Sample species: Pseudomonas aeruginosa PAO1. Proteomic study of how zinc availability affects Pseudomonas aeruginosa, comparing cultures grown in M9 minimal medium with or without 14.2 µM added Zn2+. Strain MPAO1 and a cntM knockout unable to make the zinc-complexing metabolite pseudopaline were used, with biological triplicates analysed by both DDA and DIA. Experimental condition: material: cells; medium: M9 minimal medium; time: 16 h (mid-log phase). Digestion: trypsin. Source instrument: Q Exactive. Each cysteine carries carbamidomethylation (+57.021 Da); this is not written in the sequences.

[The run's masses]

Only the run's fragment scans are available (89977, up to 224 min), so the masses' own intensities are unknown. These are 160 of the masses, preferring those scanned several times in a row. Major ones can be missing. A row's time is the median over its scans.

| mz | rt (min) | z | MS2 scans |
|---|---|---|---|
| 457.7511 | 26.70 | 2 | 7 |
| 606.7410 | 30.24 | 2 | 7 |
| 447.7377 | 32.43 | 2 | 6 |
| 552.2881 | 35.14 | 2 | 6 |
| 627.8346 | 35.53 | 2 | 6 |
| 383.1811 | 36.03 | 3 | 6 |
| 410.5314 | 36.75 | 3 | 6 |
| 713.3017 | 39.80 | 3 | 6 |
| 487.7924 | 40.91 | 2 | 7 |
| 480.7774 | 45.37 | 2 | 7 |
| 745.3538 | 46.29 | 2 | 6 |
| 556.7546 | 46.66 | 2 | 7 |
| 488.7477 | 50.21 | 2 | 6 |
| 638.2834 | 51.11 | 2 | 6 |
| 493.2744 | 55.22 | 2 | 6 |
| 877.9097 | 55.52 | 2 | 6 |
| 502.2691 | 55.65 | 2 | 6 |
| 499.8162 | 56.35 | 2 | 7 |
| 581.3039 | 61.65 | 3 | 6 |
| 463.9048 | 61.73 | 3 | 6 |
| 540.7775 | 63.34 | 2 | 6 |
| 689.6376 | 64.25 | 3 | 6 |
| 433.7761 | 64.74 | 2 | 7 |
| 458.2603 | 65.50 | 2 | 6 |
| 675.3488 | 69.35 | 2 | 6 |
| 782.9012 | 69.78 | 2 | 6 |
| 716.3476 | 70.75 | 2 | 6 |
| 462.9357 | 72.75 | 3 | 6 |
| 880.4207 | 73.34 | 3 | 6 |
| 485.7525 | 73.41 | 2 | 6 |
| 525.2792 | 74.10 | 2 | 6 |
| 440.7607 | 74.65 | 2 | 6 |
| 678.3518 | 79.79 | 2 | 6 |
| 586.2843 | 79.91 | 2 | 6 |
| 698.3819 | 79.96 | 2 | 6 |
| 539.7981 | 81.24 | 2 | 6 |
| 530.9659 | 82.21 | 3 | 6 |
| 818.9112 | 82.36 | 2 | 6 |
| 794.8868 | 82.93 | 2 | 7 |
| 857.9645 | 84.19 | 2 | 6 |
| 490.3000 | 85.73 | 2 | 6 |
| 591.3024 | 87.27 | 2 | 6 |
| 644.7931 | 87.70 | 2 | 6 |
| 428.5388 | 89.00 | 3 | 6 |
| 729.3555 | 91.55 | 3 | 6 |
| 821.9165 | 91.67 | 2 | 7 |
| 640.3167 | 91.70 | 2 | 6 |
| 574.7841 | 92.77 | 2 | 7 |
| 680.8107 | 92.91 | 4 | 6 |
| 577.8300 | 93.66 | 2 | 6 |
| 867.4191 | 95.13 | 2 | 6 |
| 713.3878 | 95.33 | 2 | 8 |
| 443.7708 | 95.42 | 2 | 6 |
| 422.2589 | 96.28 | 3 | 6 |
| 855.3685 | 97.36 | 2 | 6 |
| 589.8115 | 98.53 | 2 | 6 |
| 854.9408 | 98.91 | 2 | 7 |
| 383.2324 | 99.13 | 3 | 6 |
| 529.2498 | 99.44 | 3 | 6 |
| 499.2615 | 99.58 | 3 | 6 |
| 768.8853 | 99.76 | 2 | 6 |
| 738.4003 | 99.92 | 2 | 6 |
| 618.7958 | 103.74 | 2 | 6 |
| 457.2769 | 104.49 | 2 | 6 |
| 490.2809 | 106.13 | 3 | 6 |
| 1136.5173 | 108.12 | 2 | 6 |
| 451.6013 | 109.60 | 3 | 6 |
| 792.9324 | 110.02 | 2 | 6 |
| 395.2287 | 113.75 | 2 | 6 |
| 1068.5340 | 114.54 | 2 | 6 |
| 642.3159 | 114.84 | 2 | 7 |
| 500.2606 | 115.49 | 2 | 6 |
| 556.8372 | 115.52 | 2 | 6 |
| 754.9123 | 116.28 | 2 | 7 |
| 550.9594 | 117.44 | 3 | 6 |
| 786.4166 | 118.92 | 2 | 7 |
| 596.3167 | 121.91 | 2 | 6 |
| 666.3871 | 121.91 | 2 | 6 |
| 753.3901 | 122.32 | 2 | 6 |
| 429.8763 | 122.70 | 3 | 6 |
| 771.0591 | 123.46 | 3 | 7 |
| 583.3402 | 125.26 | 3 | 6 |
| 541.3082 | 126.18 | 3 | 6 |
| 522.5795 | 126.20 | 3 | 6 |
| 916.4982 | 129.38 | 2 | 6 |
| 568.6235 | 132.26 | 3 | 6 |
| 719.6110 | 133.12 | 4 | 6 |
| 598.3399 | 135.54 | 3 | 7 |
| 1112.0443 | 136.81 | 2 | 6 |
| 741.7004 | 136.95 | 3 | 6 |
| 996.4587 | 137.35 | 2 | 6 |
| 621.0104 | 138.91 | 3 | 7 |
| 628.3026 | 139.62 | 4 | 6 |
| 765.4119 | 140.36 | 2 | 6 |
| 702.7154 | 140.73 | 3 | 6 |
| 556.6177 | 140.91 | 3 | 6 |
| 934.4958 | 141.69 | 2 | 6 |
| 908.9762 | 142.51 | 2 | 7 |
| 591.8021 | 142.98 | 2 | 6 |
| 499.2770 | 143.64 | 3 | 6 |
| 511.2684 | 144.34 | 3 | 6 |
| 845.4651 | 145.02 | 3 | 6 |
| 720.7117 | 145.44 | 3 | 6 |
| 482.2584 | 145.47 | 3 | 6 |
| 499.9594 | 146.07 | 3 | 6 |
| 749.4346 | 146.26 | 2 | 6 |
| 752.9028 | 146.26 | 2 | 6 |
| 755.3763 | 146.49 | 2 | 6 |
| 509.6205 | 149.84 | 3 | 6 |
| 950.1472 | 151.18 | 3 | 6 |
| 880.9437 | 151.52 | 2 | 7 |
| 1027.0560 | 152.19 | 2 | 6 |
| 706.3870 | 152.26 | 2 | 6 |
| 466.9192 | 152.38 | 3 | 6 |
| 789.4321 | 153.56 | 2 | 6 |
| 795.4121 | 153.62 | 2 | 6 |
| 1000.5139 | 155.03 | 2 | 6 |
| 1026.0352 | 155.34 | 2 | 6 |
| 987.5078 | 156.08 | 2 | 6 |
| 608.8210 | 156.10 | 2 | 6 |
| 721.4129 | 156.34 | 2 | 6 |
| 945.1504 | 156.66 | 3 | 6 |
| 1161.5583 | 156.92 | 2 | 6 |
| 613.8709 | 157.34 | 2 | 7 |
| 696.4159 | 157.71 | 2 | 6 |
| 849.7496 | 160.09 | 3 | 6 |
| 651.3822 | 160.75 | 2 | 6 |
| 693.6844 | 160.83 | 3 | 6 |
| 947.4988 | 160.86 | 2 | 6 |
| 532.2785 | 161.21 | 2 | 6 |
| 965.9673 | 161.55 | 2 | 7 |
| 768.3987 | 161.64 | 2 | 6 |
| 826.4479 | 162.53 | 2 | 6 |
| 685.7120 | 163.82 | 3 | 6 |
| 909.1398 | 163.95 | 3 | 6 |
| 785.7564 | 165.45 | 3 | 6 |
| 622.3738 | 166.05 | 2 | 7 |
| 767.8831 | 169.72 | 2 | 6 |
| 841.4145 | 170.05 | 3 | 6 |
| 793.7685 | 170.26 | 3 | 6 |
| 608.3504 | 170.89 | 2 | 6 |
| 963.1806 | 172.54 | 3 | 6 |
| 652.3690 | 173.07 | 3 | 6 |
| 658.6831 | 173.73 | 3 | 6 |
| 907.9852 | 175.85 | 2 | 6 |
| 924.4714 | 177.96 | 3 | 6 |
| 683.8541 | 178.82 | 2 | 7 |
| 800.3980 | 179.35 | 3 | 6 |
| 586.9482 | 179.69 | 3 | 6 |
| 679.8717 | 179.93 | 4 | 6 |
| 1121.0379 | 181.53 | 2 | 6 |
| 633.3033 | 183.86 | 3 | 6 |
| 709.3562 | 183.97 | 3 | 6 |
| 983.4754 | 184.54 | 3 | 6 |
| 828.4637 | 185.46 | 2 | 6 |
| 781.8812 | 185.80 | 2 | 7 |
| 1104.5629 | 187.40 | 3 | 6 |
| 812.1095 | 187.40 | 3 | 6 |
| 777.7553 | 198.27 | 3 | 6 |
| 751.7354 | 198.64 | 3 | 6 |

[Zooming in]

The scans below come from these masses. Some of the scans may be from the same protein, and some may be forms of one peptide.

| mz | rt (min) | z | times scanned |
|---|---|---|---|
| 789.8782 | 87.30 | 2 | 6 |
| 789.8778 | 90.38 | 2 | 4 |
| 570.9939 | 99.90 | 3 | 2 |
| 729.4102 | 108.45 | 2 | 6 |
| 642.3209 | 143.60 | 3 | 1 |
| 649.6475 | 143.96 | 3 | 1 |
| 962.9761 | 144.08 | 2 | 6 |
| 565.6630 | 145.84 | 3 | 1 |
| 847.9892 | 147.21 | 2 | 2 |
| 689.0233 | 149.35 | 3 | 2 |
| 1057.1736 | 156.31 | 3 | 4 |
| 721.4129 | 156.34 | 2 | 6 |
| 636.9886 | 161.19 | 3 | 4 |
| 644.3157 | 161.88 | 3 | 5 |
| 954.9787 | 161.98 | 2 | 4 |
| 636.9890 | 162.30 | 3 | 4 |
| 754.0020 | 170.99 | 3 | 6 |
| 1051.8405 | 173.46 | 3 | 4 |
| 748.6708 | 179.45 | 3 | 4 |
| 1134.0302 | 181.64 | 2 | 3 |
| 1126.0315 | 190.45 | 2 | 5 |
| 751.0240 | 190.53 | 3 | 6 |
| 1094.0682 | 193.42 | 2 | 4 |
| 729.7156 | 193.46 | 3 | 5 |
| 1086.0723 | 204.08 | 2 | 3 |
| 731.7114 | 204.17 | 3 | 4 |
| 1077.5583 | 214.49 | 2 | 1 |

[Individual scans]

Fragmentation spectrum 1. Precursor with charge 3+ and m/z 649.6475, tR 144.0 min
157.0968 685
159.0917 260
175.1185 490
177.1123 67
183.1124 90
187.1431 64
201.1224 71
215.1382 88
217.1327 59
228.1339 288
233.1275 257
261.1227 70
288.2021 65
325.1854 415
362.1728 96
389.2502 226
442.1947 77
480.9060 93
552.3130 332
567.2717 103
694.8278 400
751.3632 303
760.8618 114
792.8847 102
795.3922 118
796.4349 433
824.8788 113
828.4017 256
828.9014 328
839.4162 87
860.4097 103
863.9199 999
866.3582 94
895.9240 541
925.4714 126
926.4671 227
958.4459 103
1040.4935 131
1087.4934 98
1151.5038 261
Peak labels:
ion	m/z
y1	175.12
y2	288.20
y3	389.25
y4	552.31
y5^2	325.19
y6	796.43
y7	925.47
y11^2	694.83
y12^2	751.36
y13^2	824.88
y14^2	860.41
y15^2	895.92
b2	157.10
b3	228.13
b11	1151.50
y13-CH4SO^2	792.88
y14-CH4SO^2	828.40
y15-CH4SO^2	863.92
internal-TI-CO	187.14
internal-TI	215.14
internal-PY-CO	233.13
internal-PY	261.12
internal-PYT	362.17
y14-CH4SO^2 13C	828.90
Shortlist:
#1 GVAAM[+15.9949]LPTQDEFPYTIR, carrying a sodium ion in place of a proton (+21.982 Da) at an undetermined site (confidence 0.90)
From: Polyribonucleotide nucleotidyltransferase (pnp, Q9HV59)

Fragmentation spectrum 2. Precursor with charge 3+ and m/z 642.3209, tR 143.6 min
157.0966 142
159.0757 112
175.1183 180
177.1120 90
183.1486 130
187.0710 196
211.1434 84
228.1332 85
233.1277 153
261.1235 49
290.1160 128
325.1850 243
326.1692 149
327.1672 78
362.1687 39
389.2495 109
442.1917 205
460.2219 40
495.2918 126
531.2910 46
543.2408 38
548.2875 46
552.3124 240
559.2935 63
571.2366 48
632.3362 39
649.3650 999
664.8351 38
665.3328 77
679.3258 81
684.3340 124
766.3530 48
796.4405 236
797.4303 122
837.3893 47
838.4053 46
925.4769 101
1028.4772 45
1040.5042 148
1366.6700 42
Compared with scan 1, the neutral mass is about 21.98 Da lighter. Recurring here: scan 1's b2, b3, y1, y3, y4, y5^2, y6 and y7.
Peak labels:
ion	m/z
y1	175.12
y3	389.25
y4	552.31
y5	649.37
y5^2	325.19
y6	796.44
y7	925.48
y8	1040.50
y11	1366.67
b2	157.10
b3	228.13
b6	559.29
y5-NH3	632.34
b6-CH4SO	495.29
a6	531.29
internal-LP-CO	183.15
internal-LP	211.14
internal-M[+15.9949]L	261.12
internal-AAM[+15.9949]	290.12
internal-PTQ	327.17
internal-PYT	362.17
internal-PTQD	442.19
internal-PTQDE	571.24
Shortlist:
#1 GVAAM[+15.9949]LPTQDEFPYTIR (confidence 0.99)
From: Polyribonucleotide nucleotidyltransferase (pnp, Q9HV59)

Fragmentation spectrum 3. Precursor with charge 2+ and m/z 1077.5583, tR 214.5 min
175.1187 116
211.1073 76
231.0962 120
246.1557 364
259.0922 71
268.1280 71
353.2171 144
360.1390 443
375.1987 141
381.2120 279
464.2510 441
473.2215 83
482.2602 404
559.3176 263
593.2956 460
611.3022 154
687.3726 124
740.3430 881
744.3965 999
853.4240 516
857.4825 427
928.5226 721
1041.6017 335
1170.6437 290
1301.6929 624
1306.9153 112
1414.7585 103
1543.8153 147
Peak labels:
ion	m/z
y1	175.12
y2	246.16
y3	375.20
y5	559.32
y6	687.37
y7	744.40
y8	857.48
y9	928.52
y10	1041.60
y11	1170.64
y12	1301.69
y13	1414.76
y14	1543.82
b2	211.11
b3	268.13
b4	381.21
b5	482.26
b6	611.30
b7	740.34
b8	853.42
b5-H2O	464.25
b6-H2O	593.30
a4	353.22
internal-TE	231.10
internal-EE	259.09
internal-TEE	360.14
internal-ITEE	473.22
Shortlist:
#1 IN[-17.0265]GITEEIMEIALGQALEAR (confidence 0.70)
From: Polyribonucleotide nucleotidyltransferase (pnp, Q9HV59), if the peptide is right

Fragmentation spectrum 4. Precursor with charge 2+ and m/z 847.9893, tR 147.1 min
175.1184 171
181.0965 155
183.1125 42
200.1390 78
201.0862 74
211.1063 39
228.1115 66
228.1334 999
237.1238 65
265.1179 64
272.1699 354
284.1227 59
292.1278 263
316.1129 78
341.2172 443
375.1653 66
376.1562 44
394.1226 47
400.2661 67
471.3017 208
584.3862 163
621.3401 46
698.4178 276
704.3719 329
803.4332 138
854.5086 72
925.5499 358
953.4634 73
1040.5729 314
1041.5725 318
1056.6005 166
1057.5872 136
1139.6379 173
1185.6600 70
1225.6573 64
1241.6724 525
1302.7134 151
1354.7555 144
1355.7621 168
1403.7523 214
Peak labels:
ion	m/z
y1	175.12
y2	272.17
y3	400.27
y4	471.30
y5	584.39
y8	925.55
y9	1056.60
y11	1241.67
y11^2	621.34
y12	1354.76
b2	228.13
b3	341.22
b2-NH3	211.11
a2	200.14
y12 13C	1355.76
Shortlist:
#1 LNILGQMNQVIAKPR (confidence 0.99)
From: Polyribonucleotide nucleotidyltransferase (pnp, Q9HV59)
Further peaks fit a co-eluting peptide: YQTYVDAGVPELLAR (2+), giving b2 292.13, y6 698.42, y8 854.51, y10 1040.57, y11 1139.64, y13 1403.75

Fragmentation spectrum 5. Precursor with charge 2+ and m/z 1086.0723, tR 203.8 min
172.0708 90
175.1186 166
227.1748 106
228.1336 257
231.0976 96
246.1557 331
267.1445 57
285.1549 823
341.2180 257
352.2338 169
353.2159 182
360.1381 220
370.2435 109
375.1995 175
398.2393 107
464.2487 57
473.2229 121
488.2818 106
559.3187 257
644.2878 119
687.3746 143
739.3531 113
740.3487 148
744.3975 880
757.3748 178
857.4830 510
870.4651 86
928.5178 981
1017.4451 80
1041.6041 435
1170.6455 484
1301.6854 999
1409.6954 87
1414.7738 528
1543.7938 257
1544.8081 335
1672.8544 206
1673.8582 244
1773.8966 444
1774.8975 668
Peak labels:
ion	m/z
y1	175.12
y2	246.16
y3	375.20
y4	488.28
y5	559.32
y6	687.37
y7	744.40
y8	857.48
y9	928.52
y10	1041.60
y11	1170.65
y12	1301.69
y13	1414.77
y15	1672.85
y16	1773.90
b2	228.13
b3	285.15
b4	398.24
b7	757.37
b3-H2O	267.14
b7-NH3	740.35
a4	370.24
internal-NG	172.07
internal-TE	231.10
internal-TEE	360.14
internal-ITEE	473.22
y15 13C	1673.86
y16 13C	1774.90
Shortlist:
#1 INGITEEIMEIALGQALEAR (confidence 0.99)
From: Polyribonucleotide nucleotidyltransferase (pnp, Q9HV59)

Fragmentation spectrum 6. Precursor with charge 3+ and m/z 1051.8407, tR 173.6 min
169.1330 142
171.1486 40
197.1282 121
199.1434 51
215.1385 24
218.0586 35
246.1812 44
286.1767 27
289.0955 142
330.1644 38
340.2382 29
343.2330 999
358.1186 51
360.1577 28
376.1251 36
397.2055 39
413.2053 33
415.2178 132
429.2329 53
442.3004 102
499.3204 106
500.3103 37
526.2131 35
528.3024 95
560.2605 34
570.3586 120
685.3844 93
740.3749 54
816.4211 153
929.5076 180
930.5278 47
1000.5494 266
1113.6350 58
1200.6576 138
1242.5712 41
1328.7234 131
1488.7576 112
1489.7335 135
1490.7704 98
Peak labels:
ion	m/z
y2	246.18
y3	343.23
y4	442.30
y5	499.32
y6	570.36
y7	685.38
y8	816.42
y9	929.51
y10	1000.55
y11	1113.64
y12	1200.66
y14	1328.72
y15	1488.76
b2	199.14
b3	286.18
b4	415.22
b5	528.30
b4-H2O	397.21
b7-H2O	740.37
a2	171.15
a5	500.31
internal-VP-CO	169.13
internal-VP	197.13
internal-IT	215.14
internal-CG	218.06
internal-CGA	289.10
internal-SEI	330.16
internal-LMD	360.16
internal-CGAS	376.13
internal-VSEI	429.23
Shortlist:
#1 VVSEITESNGSSSMASVCGASLALMDAGVPVK (confidence 0.99)
From: Polyribonucleotide nucleotidyltransferase (pnp, Q9HV59)

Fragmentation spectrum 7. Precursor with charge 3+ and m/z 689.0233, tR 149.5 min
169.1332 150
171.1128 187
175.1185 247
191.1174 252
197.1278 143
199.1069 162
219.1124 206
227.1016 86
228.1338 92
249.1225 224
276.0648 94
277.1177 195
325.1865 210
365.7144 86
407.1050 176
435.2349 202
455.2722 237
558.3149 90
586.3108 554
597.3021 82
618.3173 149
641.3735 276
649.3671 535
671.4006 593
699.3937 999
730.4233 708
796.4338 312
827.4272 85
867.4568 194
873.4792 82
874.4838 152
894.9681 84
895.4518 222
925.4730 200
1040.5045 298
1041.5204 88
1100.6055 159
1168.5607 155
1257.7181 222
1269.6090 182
Compared with scan 2, the neutral mass is about 140.11 Da heavier. Shared peaks include scan 2's y1, y5, y5^2, y6, y7 and y8. Shifted by that mass: scan 2's b6 to 699.39 (b7 here).
Peak labels:
ion	m/z
y1	175.12
y5	649.37
y5^2	325.19
y6	796.43
y7	925.47
y8	1040.50
y9	1168.56
b5	455.27
b6	586.31
b7	699.39
b12	1269.61
a6	558.31
a7	671.40
internal-VA	171.11
internal-PT	199.11
internal-GVA	228.13
internal-EF-CO	249.12
internal-EF	277.12
Shortlist:
#1 RGVAAMLPTQDEFPYTIR (confidence 0.99)
From: Polyribonucleotide nucleotidyltransferase (pnp, Q9HV59)

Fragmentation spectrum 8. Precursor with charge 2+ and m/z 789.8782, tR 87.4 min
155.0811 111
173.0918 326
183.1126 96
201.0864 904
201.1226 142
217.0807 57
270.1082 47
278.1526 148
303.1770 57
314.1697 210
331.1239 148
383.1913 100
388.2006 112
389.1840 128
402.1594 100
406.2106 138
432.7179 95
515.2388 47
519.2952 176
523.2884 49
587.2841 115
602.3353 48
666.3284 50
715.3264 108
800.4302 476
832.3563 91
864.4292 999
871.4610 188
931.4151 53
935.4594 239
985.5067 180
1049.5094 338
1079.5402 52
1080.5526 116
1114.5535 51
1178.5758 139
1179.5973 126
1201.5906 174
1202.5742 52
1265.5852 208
Peak labels:
ion	m/z
y2	278.15
y3	406.21
y4	519.30
y5	666.33
y7	864.43
y7^2	432.72
y8	935.46
y9	1049.51
y11	1265.59
b2	201.09
b3	314.17
b7	715.33
y3-H2O	388.20
y3-NH3	389.18
y5-CH4SO	602.34
y7-CH4SO	800.43
y9-CH4SO	985.51
y10-CH4SO	1114.55
y11-CH4SO	1201.59
b4-H2O	383.19
a2	173.09
internal-LS-H2O	183.11
internal-LS	201.12
internal-SE	217.08
internal-SEN	331.12
internal-SENA	402.16
internal-PTM[+15.9949]LQ	587.28
Shortlist:
#1 AELSENAPTM[+15.9949]LQMK (confidence 0.99)
From: Polyribonucleotide nucleotidyltransferase (pnp, Q9HV59)

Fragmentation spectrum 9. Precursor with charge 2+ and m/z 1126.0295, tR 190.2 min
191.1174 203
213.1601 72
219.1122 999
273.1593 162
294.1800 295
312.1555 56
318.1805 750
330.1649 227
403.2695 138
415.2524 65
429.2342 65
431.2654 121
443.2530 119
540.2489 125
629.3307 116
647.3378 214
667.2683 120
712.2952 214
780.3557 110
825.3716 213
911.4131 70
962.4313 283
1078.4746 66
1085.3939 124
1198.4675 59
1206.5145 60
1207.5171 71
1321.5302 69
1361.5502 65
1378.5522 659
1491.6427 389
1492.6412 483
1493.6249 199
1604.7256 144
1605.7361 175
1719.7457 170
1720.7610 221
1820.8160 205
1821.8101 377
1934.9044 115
Peak labels:
ion	m/z
y2	294.18
y4	540.25
y6	712.30
y7	825.37
y8	962.43
y10	1206.51
y11	1321.53
y12	1378.55
y13	1491.64
y14	1604.73
y15	1719.75
y16	1820.82
b2	219.11
b3	318.18
b4	431.27
b6	647.34
b6-H2O	629.33
a2	191.12
a4	403.27
internal-VL	213.16
internal-LTD-H2O	312.16
internal-LTD	330.16
internal-VLTD	429.23
y10 13C	1207.52
y13 13C	1492.64
y14 13C	1605.74
y15 13C	1720.76
y16 13C	1821.81
Shortlist:
#1 FAVLTDILGDEDHLGDMDFK (confidence 0.99)
From: Polyribonucleotide nucleotidyltransferase (pnp, Q9HV59)

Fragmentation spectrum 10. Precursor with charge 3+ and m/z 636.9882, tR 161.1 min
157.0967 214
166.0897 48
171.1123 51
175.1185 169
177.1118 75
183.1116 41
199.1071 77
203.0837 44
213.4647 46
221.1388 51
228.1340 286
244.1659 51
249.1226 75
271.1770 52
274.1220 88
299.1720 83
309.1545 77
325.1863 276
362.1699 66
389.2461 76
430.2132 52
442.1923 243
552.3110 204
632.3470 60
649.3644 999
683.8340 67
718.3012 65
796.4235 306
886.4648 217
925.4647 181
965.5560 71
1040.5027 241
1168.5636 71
Compared with scan 2, this peptide measures about 16.00 Da lighter. Shared peaks include scan 2's y1, y3, y4, y5, y5^2, y6, y7 and y8.
Peak labels:
ion	m/z
y1	175.12
y3	389.25
y4	552.31
y5	649.36
y5^2	325.19
y6	796.42
y7	925.46
y8	1040.50
y9	1168.56
y11^2	683.83
b2	157.10
b3	228.13
b4	299.17
b5	430.21
y2-NH3	271.18
y5-NH3	632.35
internal-VA	171.11
internal-PT	199.11
internal-AM	203.08
internal-AAM	274.12
internal-PYT	362.17
internal-PTQD	442.19
internal-PTQDEF	718.30
Shortlist:
#1 GVAAMLPTQDEFPYTIR (confidence 0.99)
From: Polyribonucleotide nucleotidyltransferase (pnp, Q9HV59)

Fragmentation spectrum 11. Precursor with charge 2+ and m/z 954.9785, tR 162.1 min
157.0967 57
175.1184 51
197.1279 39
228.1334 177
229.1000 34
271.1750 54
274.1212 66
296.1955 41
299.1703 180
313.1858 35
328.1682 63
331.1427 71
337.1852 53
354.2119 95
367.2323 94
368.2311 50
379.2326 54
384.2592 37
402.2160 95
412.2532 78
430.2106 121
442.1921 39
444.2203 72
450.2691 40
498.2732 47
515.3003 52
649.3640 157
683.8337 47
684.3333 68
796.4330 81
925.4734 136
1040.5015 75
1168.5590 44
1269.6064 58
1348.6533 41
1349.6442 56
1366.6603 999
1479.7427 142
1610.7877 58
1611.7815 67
Same neutral mass as scan 10, in a different charge state. Recurring here: scan 10's b5, y1, y5, y6, y7, y8, y9 and y11^2.
Peak labels:
ion	m/z
y1	175.12
y5	649.36
y6	796.43
y7	925.47
y8	1040.50
y9	1168.56
y10	1269.61
y11	1366.66
y11^2	683.83
y12	1479.74
y13	1610.79
b2	157.10
b3	228.13
b4	299.17
b5	430.21
y2-NH3	271.18
y11-H2O	1348.65
y11-NH3	1349.64
a5	402.22
internal-AAM	274.12
internal-PTQD	442.19
y11^2 13C	684.33
y13 13C	1611.78
Shortlist:
#1 GVAAMLPTQDEFPYTIR (confidence 0.99)
From: Polyribonucleotide nucleotidyltransferase (pnp, Q9HV59)

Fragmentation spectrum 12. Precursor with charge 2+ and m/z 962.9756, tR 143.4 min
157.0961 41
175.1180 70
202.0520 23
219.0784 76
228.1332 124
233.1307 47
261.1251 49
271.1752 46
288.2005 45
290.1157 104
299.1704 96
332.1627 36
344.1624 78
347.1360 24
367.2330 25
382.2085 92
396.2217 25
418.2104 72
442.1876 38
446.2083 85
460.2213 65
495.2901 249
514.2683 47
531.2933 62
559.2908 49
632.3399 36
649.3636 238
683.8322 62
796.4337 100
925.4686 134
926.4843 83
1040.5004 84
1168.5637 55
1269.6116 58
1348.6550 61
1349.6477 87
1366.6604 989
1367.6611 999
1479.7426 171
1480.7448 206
The same neutral mass as scan 2, at another charge and at about the same time. Recurring here: scan 2's b3, b6, y1, y5, y6, y7, y8 and y11.
Peak labels:
ion	m/z
y1	175.12
y2	288.20
y5	649.36
y6	796.43
y7	925.47
y8	1040.50
y9	1168.56
y10	1269.61
y11	1366.66
y11^2	683.83
y12	1479.74
b2	157.10
b3	228.13
b4	299.17
b5	446.21
b6	559.29
y2-NH3	271.18
y5-NH3	632.34
y11-H2O	1348.66
y11-NH3	1349.65
b5-CH4SO	382.21
b6-CH4SO	495.29
a5	418.21
a6	531.29
internal-AM[+15.9949]	219.08
internal-M[+15.9949]L-CO	233.13
internal-M[+15.9949]L	261.13
internal-AAM[+15.9949]	290.12
internal-AM[+15.9949]L	332.16
y11 13C	1367.66
y12 13C	1480.74
Shortlist:
#1 GVAAM[+15.9949]LPTQDEFPYTIR (confidence 0.99)
From: Polyribonucleotide nucleotidyltransferase (pnp, Q9HV59)

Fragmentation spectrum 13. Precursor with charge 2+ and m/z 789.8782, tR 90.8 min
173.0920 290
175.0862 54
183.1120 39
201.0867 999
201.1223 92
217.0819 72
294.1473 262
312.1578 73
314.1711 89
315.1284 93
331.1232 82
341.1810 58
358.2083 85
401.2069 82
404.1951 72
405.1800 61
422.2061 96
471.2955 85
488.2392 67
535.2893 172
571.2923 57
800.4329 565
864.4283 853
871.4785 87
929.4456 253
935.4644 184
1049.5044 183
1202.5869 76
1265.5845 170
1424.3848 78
The same precursor as scan 8, but 3 min later. A modification may sit on another residue here, which would move the fragments between the two sites. Recurring here: scan 8's b2, b3, y7, y8, y9 and y11.
Peak labels:
ion	m/z
y2	294.15
y3	422.21
y4	535.29
y7	864.43
y8	935.46
y9	1049.50
y11	1265.58
b2	201.09
b3	314.17
b4	401.21
y3-CH4SO	358.21
y3-H2O	404.20
y3-NH3	405.18
y7-CH4SO	800.43
a2	173.09
internal-LS-H2O	183.11
internal-LS	201.12
internal-SE	217.08
internal-ENA	315.13
internal-SEN	331.12
internal-PTMLQ	571.29
Shortlist:
#1 AELSENAPTMLQM[+15.9949]K (confidence 0.99)
From: Polyribonucleotide nucleotidyltransferase (pnp, Q9HV59)

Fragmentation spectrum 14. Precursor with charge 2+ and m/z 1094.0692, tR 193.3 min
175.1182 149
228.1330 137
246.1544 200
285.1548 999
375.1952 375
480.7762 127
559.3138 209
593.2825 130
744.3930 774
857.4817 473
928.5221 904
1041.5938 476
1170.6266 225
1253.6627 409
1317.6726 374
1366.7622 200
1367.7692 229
Relative to scan 5, this peptide measures about 15.99 Da heavier. The peaks in common include that scan's y2, y3, y5, y7, y8, y9, y10 and y11. Moved by the same mass: that scan's y12 to 1317.67.
Peak labels:
ion	m/z
y1	175.12
y2	246.15
y3	375.20
y5	559.31
y7	744.39
y8	857.48
y9	928.52
y10	1041.59
y11	1170.63
y12	1317.67
b2	228.13
b3	285.15
y13-CH4SO	1366.76
y13-CH4SO 13C	1367.77
Shortlist:
#1 INGITEEIM[+15.9949]EIALGQALEAR (confidence 0.99)
From: Polyribonucleotide nucleotidyltransferase (pnp, Q9HV59)

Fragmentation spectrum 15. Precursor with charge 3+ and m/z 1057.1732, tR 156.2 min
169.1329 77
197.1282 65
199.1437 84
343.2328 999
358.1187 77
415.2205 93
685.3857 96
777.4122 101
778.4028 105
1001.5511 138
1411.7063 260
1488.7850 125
Peak labels:
ion	m/z
y3	343.23
y7	685.39
b2	199.14
b4	415.22
internal-VP-CO	169.13
internal-VP	197.13
Shortlist:
#1 VVSEITESNGSSSMASVCGASLALM[+15.9949]DAGVPVK (confidence 0.30)
#2 VVSEITESNGSSSM[+15.9949]ASVCGASLALMDAGVPVK (confidence 0.25)
The site of the modification is ambiguous.
From: Polyribonucleotide nucleotidyltransferase (pnp, Q9HV59), if the peptide is right

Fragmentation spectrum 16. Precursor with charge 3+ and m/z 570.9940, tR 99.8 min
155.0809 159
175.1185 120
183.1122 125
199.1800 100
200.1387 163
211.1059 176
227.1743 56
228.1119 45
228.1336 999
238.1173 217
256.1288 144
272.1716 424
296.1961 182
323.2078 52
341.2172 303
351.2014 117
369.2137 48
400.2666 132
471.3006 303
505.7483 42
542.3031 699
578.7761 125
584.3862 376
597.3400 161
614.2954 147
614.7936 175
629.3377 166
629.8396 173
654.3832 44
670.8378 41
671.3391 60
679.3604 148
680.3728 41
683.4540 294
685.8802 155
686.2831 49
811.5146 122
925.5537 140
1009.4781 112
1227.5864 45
Against scan 4, the neutral mass is about 16.00 Da heavier. Recurring here: that scan's b2, b3, y1, y2, y3, y4, y5 and y8. Moved by the same mass, divided by the ion's charge: that scan's y11^2 to 629.34.
Peak labels:
ion	m/z
y1	175.12
y2	272.17
y3	400.27
y4	471.30
y5	584.39
y6	683.45
y7	811.51
y8	925.55
y11^2	629.34
y12^2	685.88
b2	228.13
b3	341.22
y11-CH4SO^2	597.34
b2-NH3	211.11
b3-H2O	323.21
a2	200.14
internal-IL-CO	199.18
internal-IL	227.17
y11^2 13C	629.84
Shortlist:
#1 LNILGQM[+15.9949]NQVIAKPR (confidence 0.99)
From: Polyribonucleotide nucleotidyltransferase (pnp, Q9HV59)
Further peaks fit a co-eluting peptide: GPTLIAFSNEHPGAAAR (3+), giving b2 155.08, b3 256.13, b4 369.21, y6 542.30, y7 679.36, y10 1009.48, y12 1227.59

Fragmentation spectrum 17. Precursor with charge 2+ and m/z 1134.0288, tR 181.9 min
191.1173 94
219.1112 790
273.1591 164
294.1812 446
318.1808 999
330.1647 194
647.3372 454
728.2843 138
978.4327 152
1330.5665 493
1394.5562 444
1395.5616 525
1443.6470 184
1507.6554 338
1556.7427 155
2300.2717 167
Compared with scan 9, this peptide measures about 16.00 Da heavier. The peaks in common include that scan's b2, b3, b6 and y2. Shifted by that mass: scan 9's y6 to 728.28, y8 to 978.43, y12 to 1394.56, y13 to 1507.66.
Peak labels:
ion	m/z
y2	294.18
y6	728.28
y8	978.43
y12	1394.56
y13	1507.66
b2	219.11
b3	318.18
b6	647.34
a2	191.12
internal-LTD	330.16
y12 13C	1395.56
Shortlist:
#1 FAVLTDILGDEDHLGDM[+15.9949]DFK (confidence 0.90)
From: Polyribonucleotide nucleotidyltransferase (pnp, Q9HV59)

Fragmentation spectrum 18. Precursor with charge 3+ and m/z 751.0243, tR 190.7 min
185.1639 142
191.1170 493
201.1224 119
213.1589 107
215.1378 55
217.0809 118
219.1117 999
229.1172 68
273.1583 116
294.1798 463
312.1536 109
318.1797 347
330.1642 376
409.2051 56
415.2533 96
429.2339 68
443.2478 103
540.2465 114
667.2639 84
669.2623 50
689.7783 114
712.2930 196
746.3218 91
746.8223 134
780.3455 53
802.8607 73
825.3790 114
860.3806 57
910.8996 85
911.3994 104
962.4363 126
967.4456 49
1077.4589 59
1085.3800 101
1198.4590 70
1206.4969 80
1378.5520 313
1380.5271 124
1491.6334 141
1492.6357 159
Same neutral mass as scan 9, in a different charge state and at about the same time. Shared peaks include that scan's y2, y4, y6, y7, y8, y10, y12 and y13.
Peak labels:
ion	m/z
y2	294.18
y3	409.21
y4	540.25
y6	712.29
y7	825.38
y8	962.44
y9	1077.46
y10	1206.50
y12	1378.55
y12^2	689.78
y13	1491.63
y13^2	746.32
y14^2	802.86
y15^2	860.38
y16^2	910.90
y17^2	967.45
b2	219.11
b3	318.18
a2	191.12
internal-VL-CO	185.16
internal-DI-CO	201.12
internal-VL	213.16
internal-LT	215.14
internal-TD	217.08
internal-DI	229.12
internal-LTD-H2O	312.15
internal-LTD	330.16
internal-VLTD	429.23
internal-LTDI	443.25
y13^2 13C	746.82
y16^2 13C	911.40
y13 13C	1492.64
Shortlist:
#1 FAVLTDILGDEDHLGDMDFK (confidence 0.99)
From: Polyribonucleotide nucleotidyltransferase (pnp, Q9HV59)

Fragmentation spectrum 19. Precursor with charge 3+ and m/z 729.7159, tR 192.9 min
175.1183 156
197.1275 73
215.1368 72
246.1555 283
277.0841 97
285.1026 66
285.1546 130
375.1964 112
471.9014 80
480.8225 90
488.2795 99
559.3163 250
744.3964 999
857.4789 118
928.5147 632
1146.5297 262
The same neutral mass as scan 14, in a different charge state and at about the same time. The peaks in common include scan 14's b3, y1, y2, y3, y5, y7, y8 and y9.
Peak labels:
ion	m/z
y1	175.12
y2	246.16
y3	375.20
y4	488.28
y5	559.32
y7	744.40
y8	857.48
y9	928.51
b3	285.15
b10	1146.53
internal-IT-H2O	197.13
internal-IT	215.14
internal-M[+15.9949]E	277.08
Shortlist:
#1 INGITEEIM[+15.9949]EIALGQALEAR (confidence 0.99)
From: Polyribonucleotide nucleotidyltransferase (pnp, Q9HV59)

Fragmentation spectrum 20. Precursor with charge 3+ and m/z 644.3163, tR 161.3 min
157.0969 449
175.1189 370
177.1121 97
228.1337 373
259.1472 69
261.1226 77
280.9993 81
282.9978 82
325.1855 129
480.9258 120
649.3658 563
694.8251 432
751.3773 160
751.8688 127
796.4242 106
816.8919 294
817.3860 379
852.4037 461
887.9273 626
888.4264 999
Relative to scan 1, the neutral mass is about 15.99 Da lighter. Shared peaks include that scan's b2, b3, y1, y5^2, y6, y11^2 and y12^2. Moved by the same mass, divided by the ion's charge: that scan's y13^2 to 816.89, y14^2 to 852.40, y15^2 to 887.93.
Peak labels:
ion	m/z
y1	175.12
y5	649.37
y5^2	325.19
y6	796.42
y11^2	694.83
y12^2	751.38
y13^2	816.89
y14^2	852.40
y15^2	887.93
b2	157.10
b3	228.13
internal-PY	261.12
y15^2 13C	888.43
Shortlist:
#1 GVAAMLPTQDEFPYTIR and a sodium ion in place of a proton (+21.982 Da), position not fixed by the fragments (confidence 0.90)
From: Polyribonucleotide nucleotidyltransferase (pnp, Q9HV59)

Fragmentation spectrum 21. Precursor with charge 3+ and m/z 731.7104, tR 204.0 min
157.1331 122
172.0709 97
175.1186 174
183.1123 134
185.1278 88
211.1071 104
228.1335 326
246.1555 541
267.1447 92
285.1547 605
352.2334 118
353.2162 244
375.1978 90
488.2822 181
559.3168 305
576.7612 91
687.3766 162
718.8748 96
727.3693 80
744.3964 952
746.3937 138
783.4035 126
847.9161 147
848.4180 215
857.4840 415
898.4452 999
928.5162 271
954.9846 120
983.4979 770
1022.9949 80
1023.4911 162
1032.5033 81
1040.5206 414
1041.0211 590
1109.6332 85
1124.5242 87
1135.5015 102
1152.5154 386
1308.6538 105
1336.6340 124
Relative to scan 5, this peptide measures about 21.98 Da heavier. The peaks in common include that scan's y2, y3, y4, y5, y6, y7, y8 and y9.
Peak labels:
ion	m/z
y1	175.12
y2	246.16
y3	375.20
y4	488.28
y5	559.32
y6	687.38
y7	744.40
y8	857.48
y9	928.52
y13^2	718.87
y14^2	783.40
y15^2	847.92
y16^2	898.45
y17^2	954.98
y18^2	983.50
y19^2	1040.52
b2	228.13
b3	285.15
b10	1152.52
b12	1336.63
y7-NH3	727.37
b2-NH3	211.11
b3-H2O	267.14
b10-NH3	1135.50
a10	1124.52
internal-IA-CO	157.13
internal-NG	172.07
internal-IA	185.13
y15^2 13C	848.42
y19^2 13C	1041.02
Shortlist:
#1 INGITEEIMEIALGQALEAR and a sodium ion in place of a proton (+21.982 Da), position not fixed by the fragments (confidence 0.90)
From: Polyribonucleotide nucleotidyltransferase (pnp, Q9HV59)

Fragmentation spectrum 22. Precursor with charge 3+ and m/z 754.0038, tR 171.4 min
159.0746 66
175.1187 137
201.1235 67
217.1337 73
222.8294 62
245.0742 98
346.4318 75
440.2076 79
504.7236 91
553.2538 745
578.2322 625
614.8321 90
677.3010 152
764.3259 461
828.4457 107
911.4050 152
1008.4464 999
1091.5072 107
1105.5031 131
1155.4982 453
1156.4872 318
Peak labels:
ion	m/z
y1	175.12
y5	578.23
y6	677.30
y7	764.33
y8	911.41
y9	1008.45
y10	1105.50
y10^2	553.25
b8^2	504.72
b9	1155.50
a2	159.07
Shortlist:
#1 DAFM[+15.9949]LHYNFPPFSVGECGR (confidence 0.90)
From: Polyribonucleotide nucleotidyltransferase (pnp, Q9HV59)

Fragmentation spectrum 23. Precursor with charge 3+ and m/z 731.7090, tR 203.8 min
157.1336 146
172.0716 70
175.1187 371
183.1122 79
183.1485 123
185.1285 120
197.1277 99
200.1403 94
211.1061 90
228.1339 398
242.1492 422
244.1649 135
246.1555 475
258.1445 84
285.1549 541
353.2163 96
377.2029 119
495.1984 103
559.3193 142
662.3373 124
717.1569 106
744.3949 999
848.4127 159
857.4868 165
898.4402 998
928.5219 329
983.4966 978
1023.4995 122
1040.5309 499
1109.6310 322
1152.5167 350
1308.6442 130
Same precursor as scan 21 and at about the same time. Recurring here: that scan's y1, y2, y5, y7, y8, y9, y16^2 and y18^2.
Peak labels:
ion	m/z
y1	175.12
y2	246.16
y5	559.32
y7	744.39
y8	857.49
y9	928.52
y12^2	662.34
y16^2	898.44
y18^2	983.50
b2	228.13
b3	285.15
b10	1152.52
b2-NH3	211.11
a2	200.14
internal-IA-CO	157.13
internal-NG	172.07
internal-IA	185.13
internal-ALG	242.15
Shortlist:
#1 INGITEEIMEIALGQALEAR plus a sodium ion in place of a proton (+21.982 Da), site not determined (confidence 0.90)
From: Polyribonucleotide nucleotidyltransferase (pnp, Q9HV59)

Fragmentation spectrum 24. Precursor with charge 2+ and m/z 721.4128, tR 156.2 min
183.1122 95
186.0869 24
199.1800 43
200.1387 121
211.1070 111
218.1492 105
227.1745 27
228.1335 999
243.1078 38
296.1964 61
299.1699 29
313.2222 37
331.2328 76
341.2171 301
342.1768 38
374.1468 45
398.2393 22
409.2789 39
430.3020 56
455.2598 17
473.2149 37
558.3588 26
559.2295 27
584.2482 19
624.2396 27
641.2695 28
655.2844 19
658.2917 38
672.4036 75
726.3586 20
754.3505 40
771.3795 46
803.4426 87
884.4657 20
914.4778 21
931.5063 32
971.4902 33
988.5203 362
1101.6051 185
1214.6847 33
Against scan 4, this peptide measures about 253.15 Da lighter. Shared peaks include scan 4's b2 and b3. Shifted by that mass: scan 4's y4 to 218.15 (y2 here), y5 to 331.23 (y3 here), y8 to 672.40 (y6 here), y9 to 803.44 (y7 here), y11 to 988.52 (y9 here).
Peak labels:
ion	m/z
y2	218.15
y3	331.23
y4	430.30
y5	558.36
y6	672.40
y7	803.44
y8	931.51
y9	988.52
y10	1101.61
y11	1214.68
b2	228.13
b3	341.22
b8	884.47
y8-NH3	914.48
y9-NH3	971.49
b2-NH3	211.11
a2	200.14
a3	313.22
internal-GQ	186.09
internal-IL-CO	199.18
internal-IL	227.17
internal-NQ	243.11
internal-LGQ	299.17
internal-NQV	342.18
internal-QMN	374.15
internal-NILG	398.24
internal-NQVI	455.26
internal-MNQV	473.21
Shortlist:
#1 LNILGQMNQVIAK (confidence 0.99)
From: Polyribonucleotide nucleotidyltransferase (pnp, Q9HV59)

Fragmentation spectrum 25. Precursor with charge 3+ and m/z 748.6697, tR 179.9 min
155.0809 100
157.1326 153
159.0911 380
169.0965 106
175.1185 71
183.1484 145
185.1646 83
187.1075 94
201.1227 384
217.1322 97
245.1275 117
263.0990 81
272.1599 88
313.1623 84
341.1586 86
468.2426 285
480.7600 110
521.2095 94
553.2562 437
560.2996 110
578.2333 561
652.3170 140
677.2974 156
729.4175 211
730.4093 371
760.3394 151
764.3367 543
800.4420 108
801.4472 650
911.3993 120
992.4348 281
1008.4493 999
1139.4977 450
Against scan 22, the neutral mass is about 16.00 Da lighter. The peaks in common include that scan's y1, y5, y6, y7, y8, y9 and y10^2. Shifted by that mass: scan 22's b9 to 1139.50.
Peak labels:
ion	m/z
y1	175.12
y4	521.21
y5	578.23
y6	677.30
y7	764.34
y8	911.40
y9	1008.45
y10^2	553.26
b8	992.43
b9	1139.50
internal-SV-H2O	169.10
internal-SV	187.11
internal-FP-CO	217.13
internal-FP	245.13
Shortlist:
#1 DAFMLHYNFPPFSVGECGR (confidence 0.99)
From: Polyribonucleotide nucleotidyltransferase (pnp, Q9HV59)

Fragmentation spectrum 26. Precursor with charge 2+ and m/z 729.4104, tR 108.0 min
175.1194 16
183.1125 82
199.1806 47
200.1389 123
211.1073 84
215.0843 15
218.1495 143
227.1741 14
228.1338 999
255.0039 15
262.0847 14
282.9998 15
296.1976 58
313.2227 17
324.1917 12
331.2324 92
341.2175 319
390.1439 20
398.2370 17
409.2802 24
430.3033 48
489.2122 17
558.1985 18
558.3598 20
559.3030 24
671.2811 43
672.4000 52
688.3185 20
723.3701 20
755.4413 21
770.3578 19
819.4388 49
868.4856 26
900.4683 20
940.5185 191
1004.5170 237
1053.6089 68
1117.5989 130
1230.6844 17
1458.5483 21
Compared with scan 24, the neutral mass is about 16.00 Da heavier. Shared peaks include scan 24's b2, b3, y2, y3, y4, y5 and y6. Moved by the same mass: scan 24's b8 to 900.47, y7 to 819.44, y9 to 1004.52, y10 to 1117.60, y11 to 1230.68.
Peak labels:
ion	m/z
y2	218.15
y3	331.23
y4	430.30
y5	558.36
y6	672.40
y7	819.44
y9	1004.52
y10	1117.60
y10^2	559.30
y11	1230.68
b2	228.13
b3	341.22
b8	900.47
y7-CH4SO	755.44
y9-CH4SO	940.52
y10-CH4SO	1053.61
b2-NH3	211.11
b3-NH3	324.19
a2	200.14
a3	313.22
internal-IL-CO	199.18
internal-IL	227.17
internal-M[+15.9949]N	262.08
internal-QM[+15.9949]N	390.14
internal-NILG	398.24
internal-M[+15.9949]NQV	489.21
Shortlist:
#1 LNILGQM[+15.9949]NQVIAK (confidence 0.99)
From: Polyribonucleotide nucleotidyltransferase (pnp, Q9HV59)

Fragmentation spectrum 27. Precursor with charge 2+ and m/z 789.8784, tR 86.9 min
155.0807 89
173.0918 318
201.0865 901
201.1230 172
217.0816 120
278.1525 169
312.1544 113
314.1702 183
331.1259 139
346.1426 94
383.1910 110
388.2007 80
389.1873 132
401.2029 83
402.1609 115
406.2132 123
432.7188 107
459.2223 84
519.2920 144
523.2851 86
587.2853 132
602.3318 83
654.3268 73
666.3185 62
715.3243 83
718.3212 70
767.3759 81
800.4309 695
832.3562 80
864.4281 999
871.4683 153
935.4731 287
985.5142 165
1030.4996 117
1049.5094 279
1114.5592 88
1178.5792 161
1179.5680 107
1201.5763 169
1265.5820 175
Same precursor as scan 8. Shared peaks include that scan's y2, y3, y4, y7, y7^2, y8, y9 and y11.
Peak labels:
ion	m/z
y2	278.15
y3	406.21
y4	519.29
y6	767.38
y7	864.43
y7^2	432.72
y8	935.47
y9	1049.51
y11	1265.58
b2	201.09
b3	314.17
b4	401.20
b7	715.32
y3-H2O	388.20
y3-NH3	389.19
y5-CH4SO	602.33
y7-CH4SO	800.43
y8-CH4SO	871.47
y9-CH4SO	985.51
y10-CH4SO	1114.56
b4-H2O	383.19
a2	173.09
internal-LS	201.12
internal-SE	217.08
internal-SEN	331.13
internal-PTM[+15.9949]	346.14
internal-SENA	402.16
internal-PTM[+15.9949]L	459.22
internal-PTM[+15.9949]LQ	587.29
internal-PTM[+15.9949]LQM	718.32
Shortlist:
#1 AELSENAPTM[+15.9949]LQMK (confidence 0.99)
From: Polyribonucleotide nucleotidyltransferase (pnp, Q9HV59)

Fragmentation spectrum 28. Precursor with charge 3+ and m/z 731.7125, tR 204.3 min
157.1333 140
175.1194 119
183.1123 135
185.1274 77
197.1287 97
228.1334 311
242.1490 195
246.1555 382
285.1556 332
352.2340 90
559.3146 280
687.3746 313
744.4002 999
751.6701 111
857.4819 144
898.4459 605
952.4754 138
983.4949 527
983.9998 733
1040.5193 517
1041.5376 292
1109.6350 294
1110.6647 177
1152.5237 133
The same precursor as scan 21 and at about the same time. A modification may sit on another residue here, which would move the fragments between the two sites. Shared peaks include that scan's y2, y5, y6, y7, y8, y16^2, y18^2 and y19^2.
Peak labels:
ion	m/z
y1	175.12
y2	246.16
y5	559.31
y6	687.37
y7	744.40
y8	857.48
y16^2	898.45
y18^2	983.49
y19^2	1040.52
b2	228.13
b3	285.16
b10	1152.52
internal-IA-CO	157.13
internal-IA	185.13
internal-ALG	242.15
y18^2 13C	984.00
Shortlist:
#1 INGITEEIMEIALGQALEAR with a sodium ion in place of a proton (+21.982 Da) (unlocalised) (confidence 0.90)
From: Polyribonucleotide nucleotidyltransferase (pnp, Q9HV59)

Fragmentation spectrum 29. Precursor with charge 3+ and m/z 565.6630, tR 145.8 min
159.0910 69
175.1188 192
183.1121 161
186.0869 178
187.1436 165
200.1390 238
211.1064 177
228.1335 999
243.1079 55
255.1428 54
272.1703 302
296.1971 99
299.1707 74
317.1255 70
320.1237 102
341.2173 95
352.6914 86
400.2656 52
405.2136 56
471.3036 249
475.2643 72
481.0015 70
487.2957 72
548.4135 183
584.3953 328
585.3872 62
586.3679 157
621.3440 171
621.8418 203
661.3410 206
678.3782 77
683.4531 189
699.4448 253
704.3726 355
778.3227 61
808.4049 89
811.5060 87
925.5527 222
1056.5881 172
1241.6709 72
Same neutral mass as scan 4, at another charge. The peaks in common include scan 4's y2, y3, y4, y5, y8, y9, y11 and y11^2.
Peak labels:
ion	m/z
y1	175.12
y2	272.17
y3	400.27
y4	471.30
y5	584.40
y6	683.45
y7	811.51
y8	925.55
y9	1056.59
y11	1241.67
y11^2	621.34
b2	228.13
b3	341.22
y2-NH3	255.14
b2-NH3	211.11
a2	200.14
internal-GQ	186.09
internal-NQ	243.11
internal-LGQ	299.17
internal-GQM	317.13
y11^2 13C	621.84
Shortlist:
#1 LNILGQMNQVIAKPR (confidence 0.99)
From: Polyribonucleotide nucleotidyltransferase (pnp, Q9HV59)

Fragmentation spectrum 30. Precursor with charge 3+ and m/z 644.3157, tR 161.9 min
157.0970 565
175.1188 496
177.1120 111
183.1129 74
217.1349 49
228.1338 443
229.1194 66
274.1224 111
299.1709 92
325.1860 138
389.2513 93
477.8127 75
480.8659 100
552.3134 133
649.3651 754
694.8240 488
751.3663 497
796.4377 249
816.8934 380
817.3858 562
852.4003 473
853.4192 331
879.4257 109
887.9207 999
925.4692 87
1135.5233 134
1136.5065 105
Same precursor as scan 20. Shared peaks include scan 20's y5, y5^2, y6, y11^2, y12^2, y13^2, y14^2 and y15^2.
Peak labels:
ion	m/z
y1	175.12
y3	389.25
y4	552.31
y5	649.37
y5^2	325.19
y6	796.44
y7	925.47
y11^2	694.82
y12^2	751.37
y13^2	816.89
y14^2	852.40
y15^2	887.92
b2	157.10
b3	228.13
b4	299.17
internal-AAM	274.12
Shortlist:
#1 GVAAMLPTQDEFPYTIR plus a sodium ion in place of a proton (+21.982 Da), site not determined (confidence 0.90)
From: Polyribonucleotide nucleotidyltransferase (pnp, Q9HV59)

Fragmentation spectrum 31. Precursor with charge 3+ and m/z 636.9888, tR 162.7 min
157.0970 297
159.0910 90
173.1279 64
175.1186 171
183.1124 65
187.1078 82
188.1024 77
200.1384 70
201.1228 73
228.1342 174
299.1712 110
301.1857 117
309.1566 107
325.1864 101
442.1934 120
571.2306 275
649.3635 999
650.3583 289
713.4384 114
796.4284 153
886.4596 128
Same precursor as scan 10, but 2 min later. The peaks in common include scan 10's b2, b3, b4, y1, y5, y5^2 and y6.
Peak labels:
ion	m/z
y1	175.12
y5	649.36
y5^2	325.19
y6	796.43
b2	157.10
b3	228.13
b4	299.17
a3	200.14
internal-PTQD	442.19
internal-PTQDE	571.23
Shortlist:
#1 GVAAMLPTQDEFPYTIR (confidence 0.90)
From: Polyribonucleotide nucleotidyltransferase (pnp, Q9HV59)

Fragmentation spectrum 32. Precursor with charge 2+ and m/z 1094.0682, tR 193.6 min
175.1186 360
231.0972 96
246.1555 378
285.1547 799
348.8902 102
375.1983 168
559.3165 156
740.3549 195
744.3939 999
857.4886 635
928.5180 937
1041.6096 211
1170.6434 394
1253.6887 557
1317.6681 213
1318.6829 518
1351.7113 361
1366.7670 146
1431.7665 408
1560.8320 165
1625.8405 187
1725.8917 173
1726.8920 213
The same precursor as scan 14 and at about the same time. Recurring here: that scan's y3, y5, y7, y8, y9, y10, y11 and y12.
Peak labels:
ion	m/z
y1	175.12
y2	246.16
y3	375.20
y5	559.32
y7	744.39
y8	857.49
y9	928.52
y10	1041.61
y11	1170.64
y12	1317.67
b3	285.15
y12-CH4SO	1253.69
y13-CH4SO	1366.77
y16-CH4SO	1725.89
b7-NH3	740.35
internal-TE	231.10
y16-CH4SO 13C	1726.89
Shortlist:
#1 INGITEEIM[+15.9949]EIALGQALEAR (confidence 0.99)
From: Polyribonucleotide nucleotidyltransferase (pnp, Q9HV59)

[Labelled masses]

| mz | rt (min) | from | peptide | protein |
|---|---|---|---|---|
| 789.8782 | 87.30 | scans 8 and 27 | AELSENAPTM[+15.9949]LQMK | pnp |
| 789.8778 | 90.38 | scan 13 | AELSENAPTMLQM[+15.9949]K | pnp |
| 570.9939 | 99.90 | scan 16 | LNILGQM[+15.9949]NQVIAKPR | pnp |
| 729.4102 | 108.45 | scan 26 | LNILGQM[+15.9949]NQVIAK | pnp |
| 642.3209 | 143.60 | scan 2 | GVAAM[+15.9949]LPTQDEFPYTIR | pnp |
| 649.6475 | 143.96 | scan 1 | GVAAM[+15.9949]LPTQDEFPYTIR with a sodium ion in place of a proton (+21.982 Da) (unlocalised) | pnp |
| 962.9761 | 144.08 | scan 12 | GVAAM[+15.9949]LPTQDEFPYTIR | pnp |
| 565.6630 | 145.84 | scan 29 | LNILGQMNQVIAKPR | pnp |
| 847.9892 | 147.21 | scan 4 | LNILGQMNQVIAKPR | pnp |
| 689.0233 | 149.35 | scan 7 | RGVAAMLPTQDEFPYTIR | pnp |
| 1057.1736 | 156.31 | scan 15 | VVSEITESNGSSSMASVCGASLALM[+15.9949]DAGVPVK (only a guess) | pnp, if the peptide is right |
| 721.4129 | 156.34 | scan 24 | LNILGQMNQVIAK | pnp |
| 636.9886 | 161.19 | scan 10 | GVAAMLPTQDEFPYTIR | pnp |
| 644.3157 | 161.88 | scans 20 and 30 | GVAAMLPTQDEFPYTIR with a sodium ion in place of a proton (+21.982 Da); the site is not settled | pnp |
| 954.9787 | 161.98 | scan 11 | GVAAMLPTQDEFPYTIR | pnp |
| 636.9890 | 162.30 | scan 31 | GVAAMLPTQDEFPYTIR | pnp |
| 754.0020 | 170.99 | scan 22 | DAFM[+15.9949]LHYNFPPFSVGECGR | pnp |
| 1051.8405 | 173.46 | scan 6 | VVSEITESNGSSSMASVCGASLALMDAGVPVK | pnp |
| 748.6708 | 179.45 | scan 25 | DAFMLHYNFPPFSVGECGR | pnp |
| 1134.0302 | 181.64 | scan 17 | FAVLTDILGDEDHLGDM[+15.9949]DFK | pnp |
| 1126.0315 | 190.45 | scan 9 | FAVLTDILGDEDHLGDMDFK | pnp |
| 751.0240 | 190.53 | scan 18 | FAVLTDILGDEDHLGDMDFK | pnp |
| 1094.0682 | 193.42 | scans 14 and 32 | INGITEEIM[+15.9949]EIALGQALEAR | pnp |
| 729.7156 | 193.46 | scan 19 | INGITEEIM[+15.9949]EIALGQALEAR | pnp |
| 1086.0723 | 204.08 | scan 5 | INGITEEIMEIALGQALEAR | pnp |
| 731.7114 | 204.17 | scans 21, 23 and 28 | INGITEEIMEIALGQALEAR plus a sodium ion in place of a proton (+21.982 Da), site not determined | pnp |
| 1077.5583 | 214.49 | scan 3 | IN[-17.0265]GITEEIMEIALGQALEAR (uncertain) | pnp, if the peptide is right |

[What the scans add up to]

- Scans 1, 2, 4, 5, 6, 7, 8, 9, 10, 11, 12, 13, 14, 16, 17, 18, 19, 20, 21, 22, 23, 24, 25, 26, 27, 28, 29, 30, 31 and 32: 9 peptides of Polyribonucleotide nucleotidyltransferase (pnp, Q9HV59). These scans cover residues 375-393, 410-459, 476-495 and 512-560 of its 701 residues. Scans 3 and 15 may belong here too.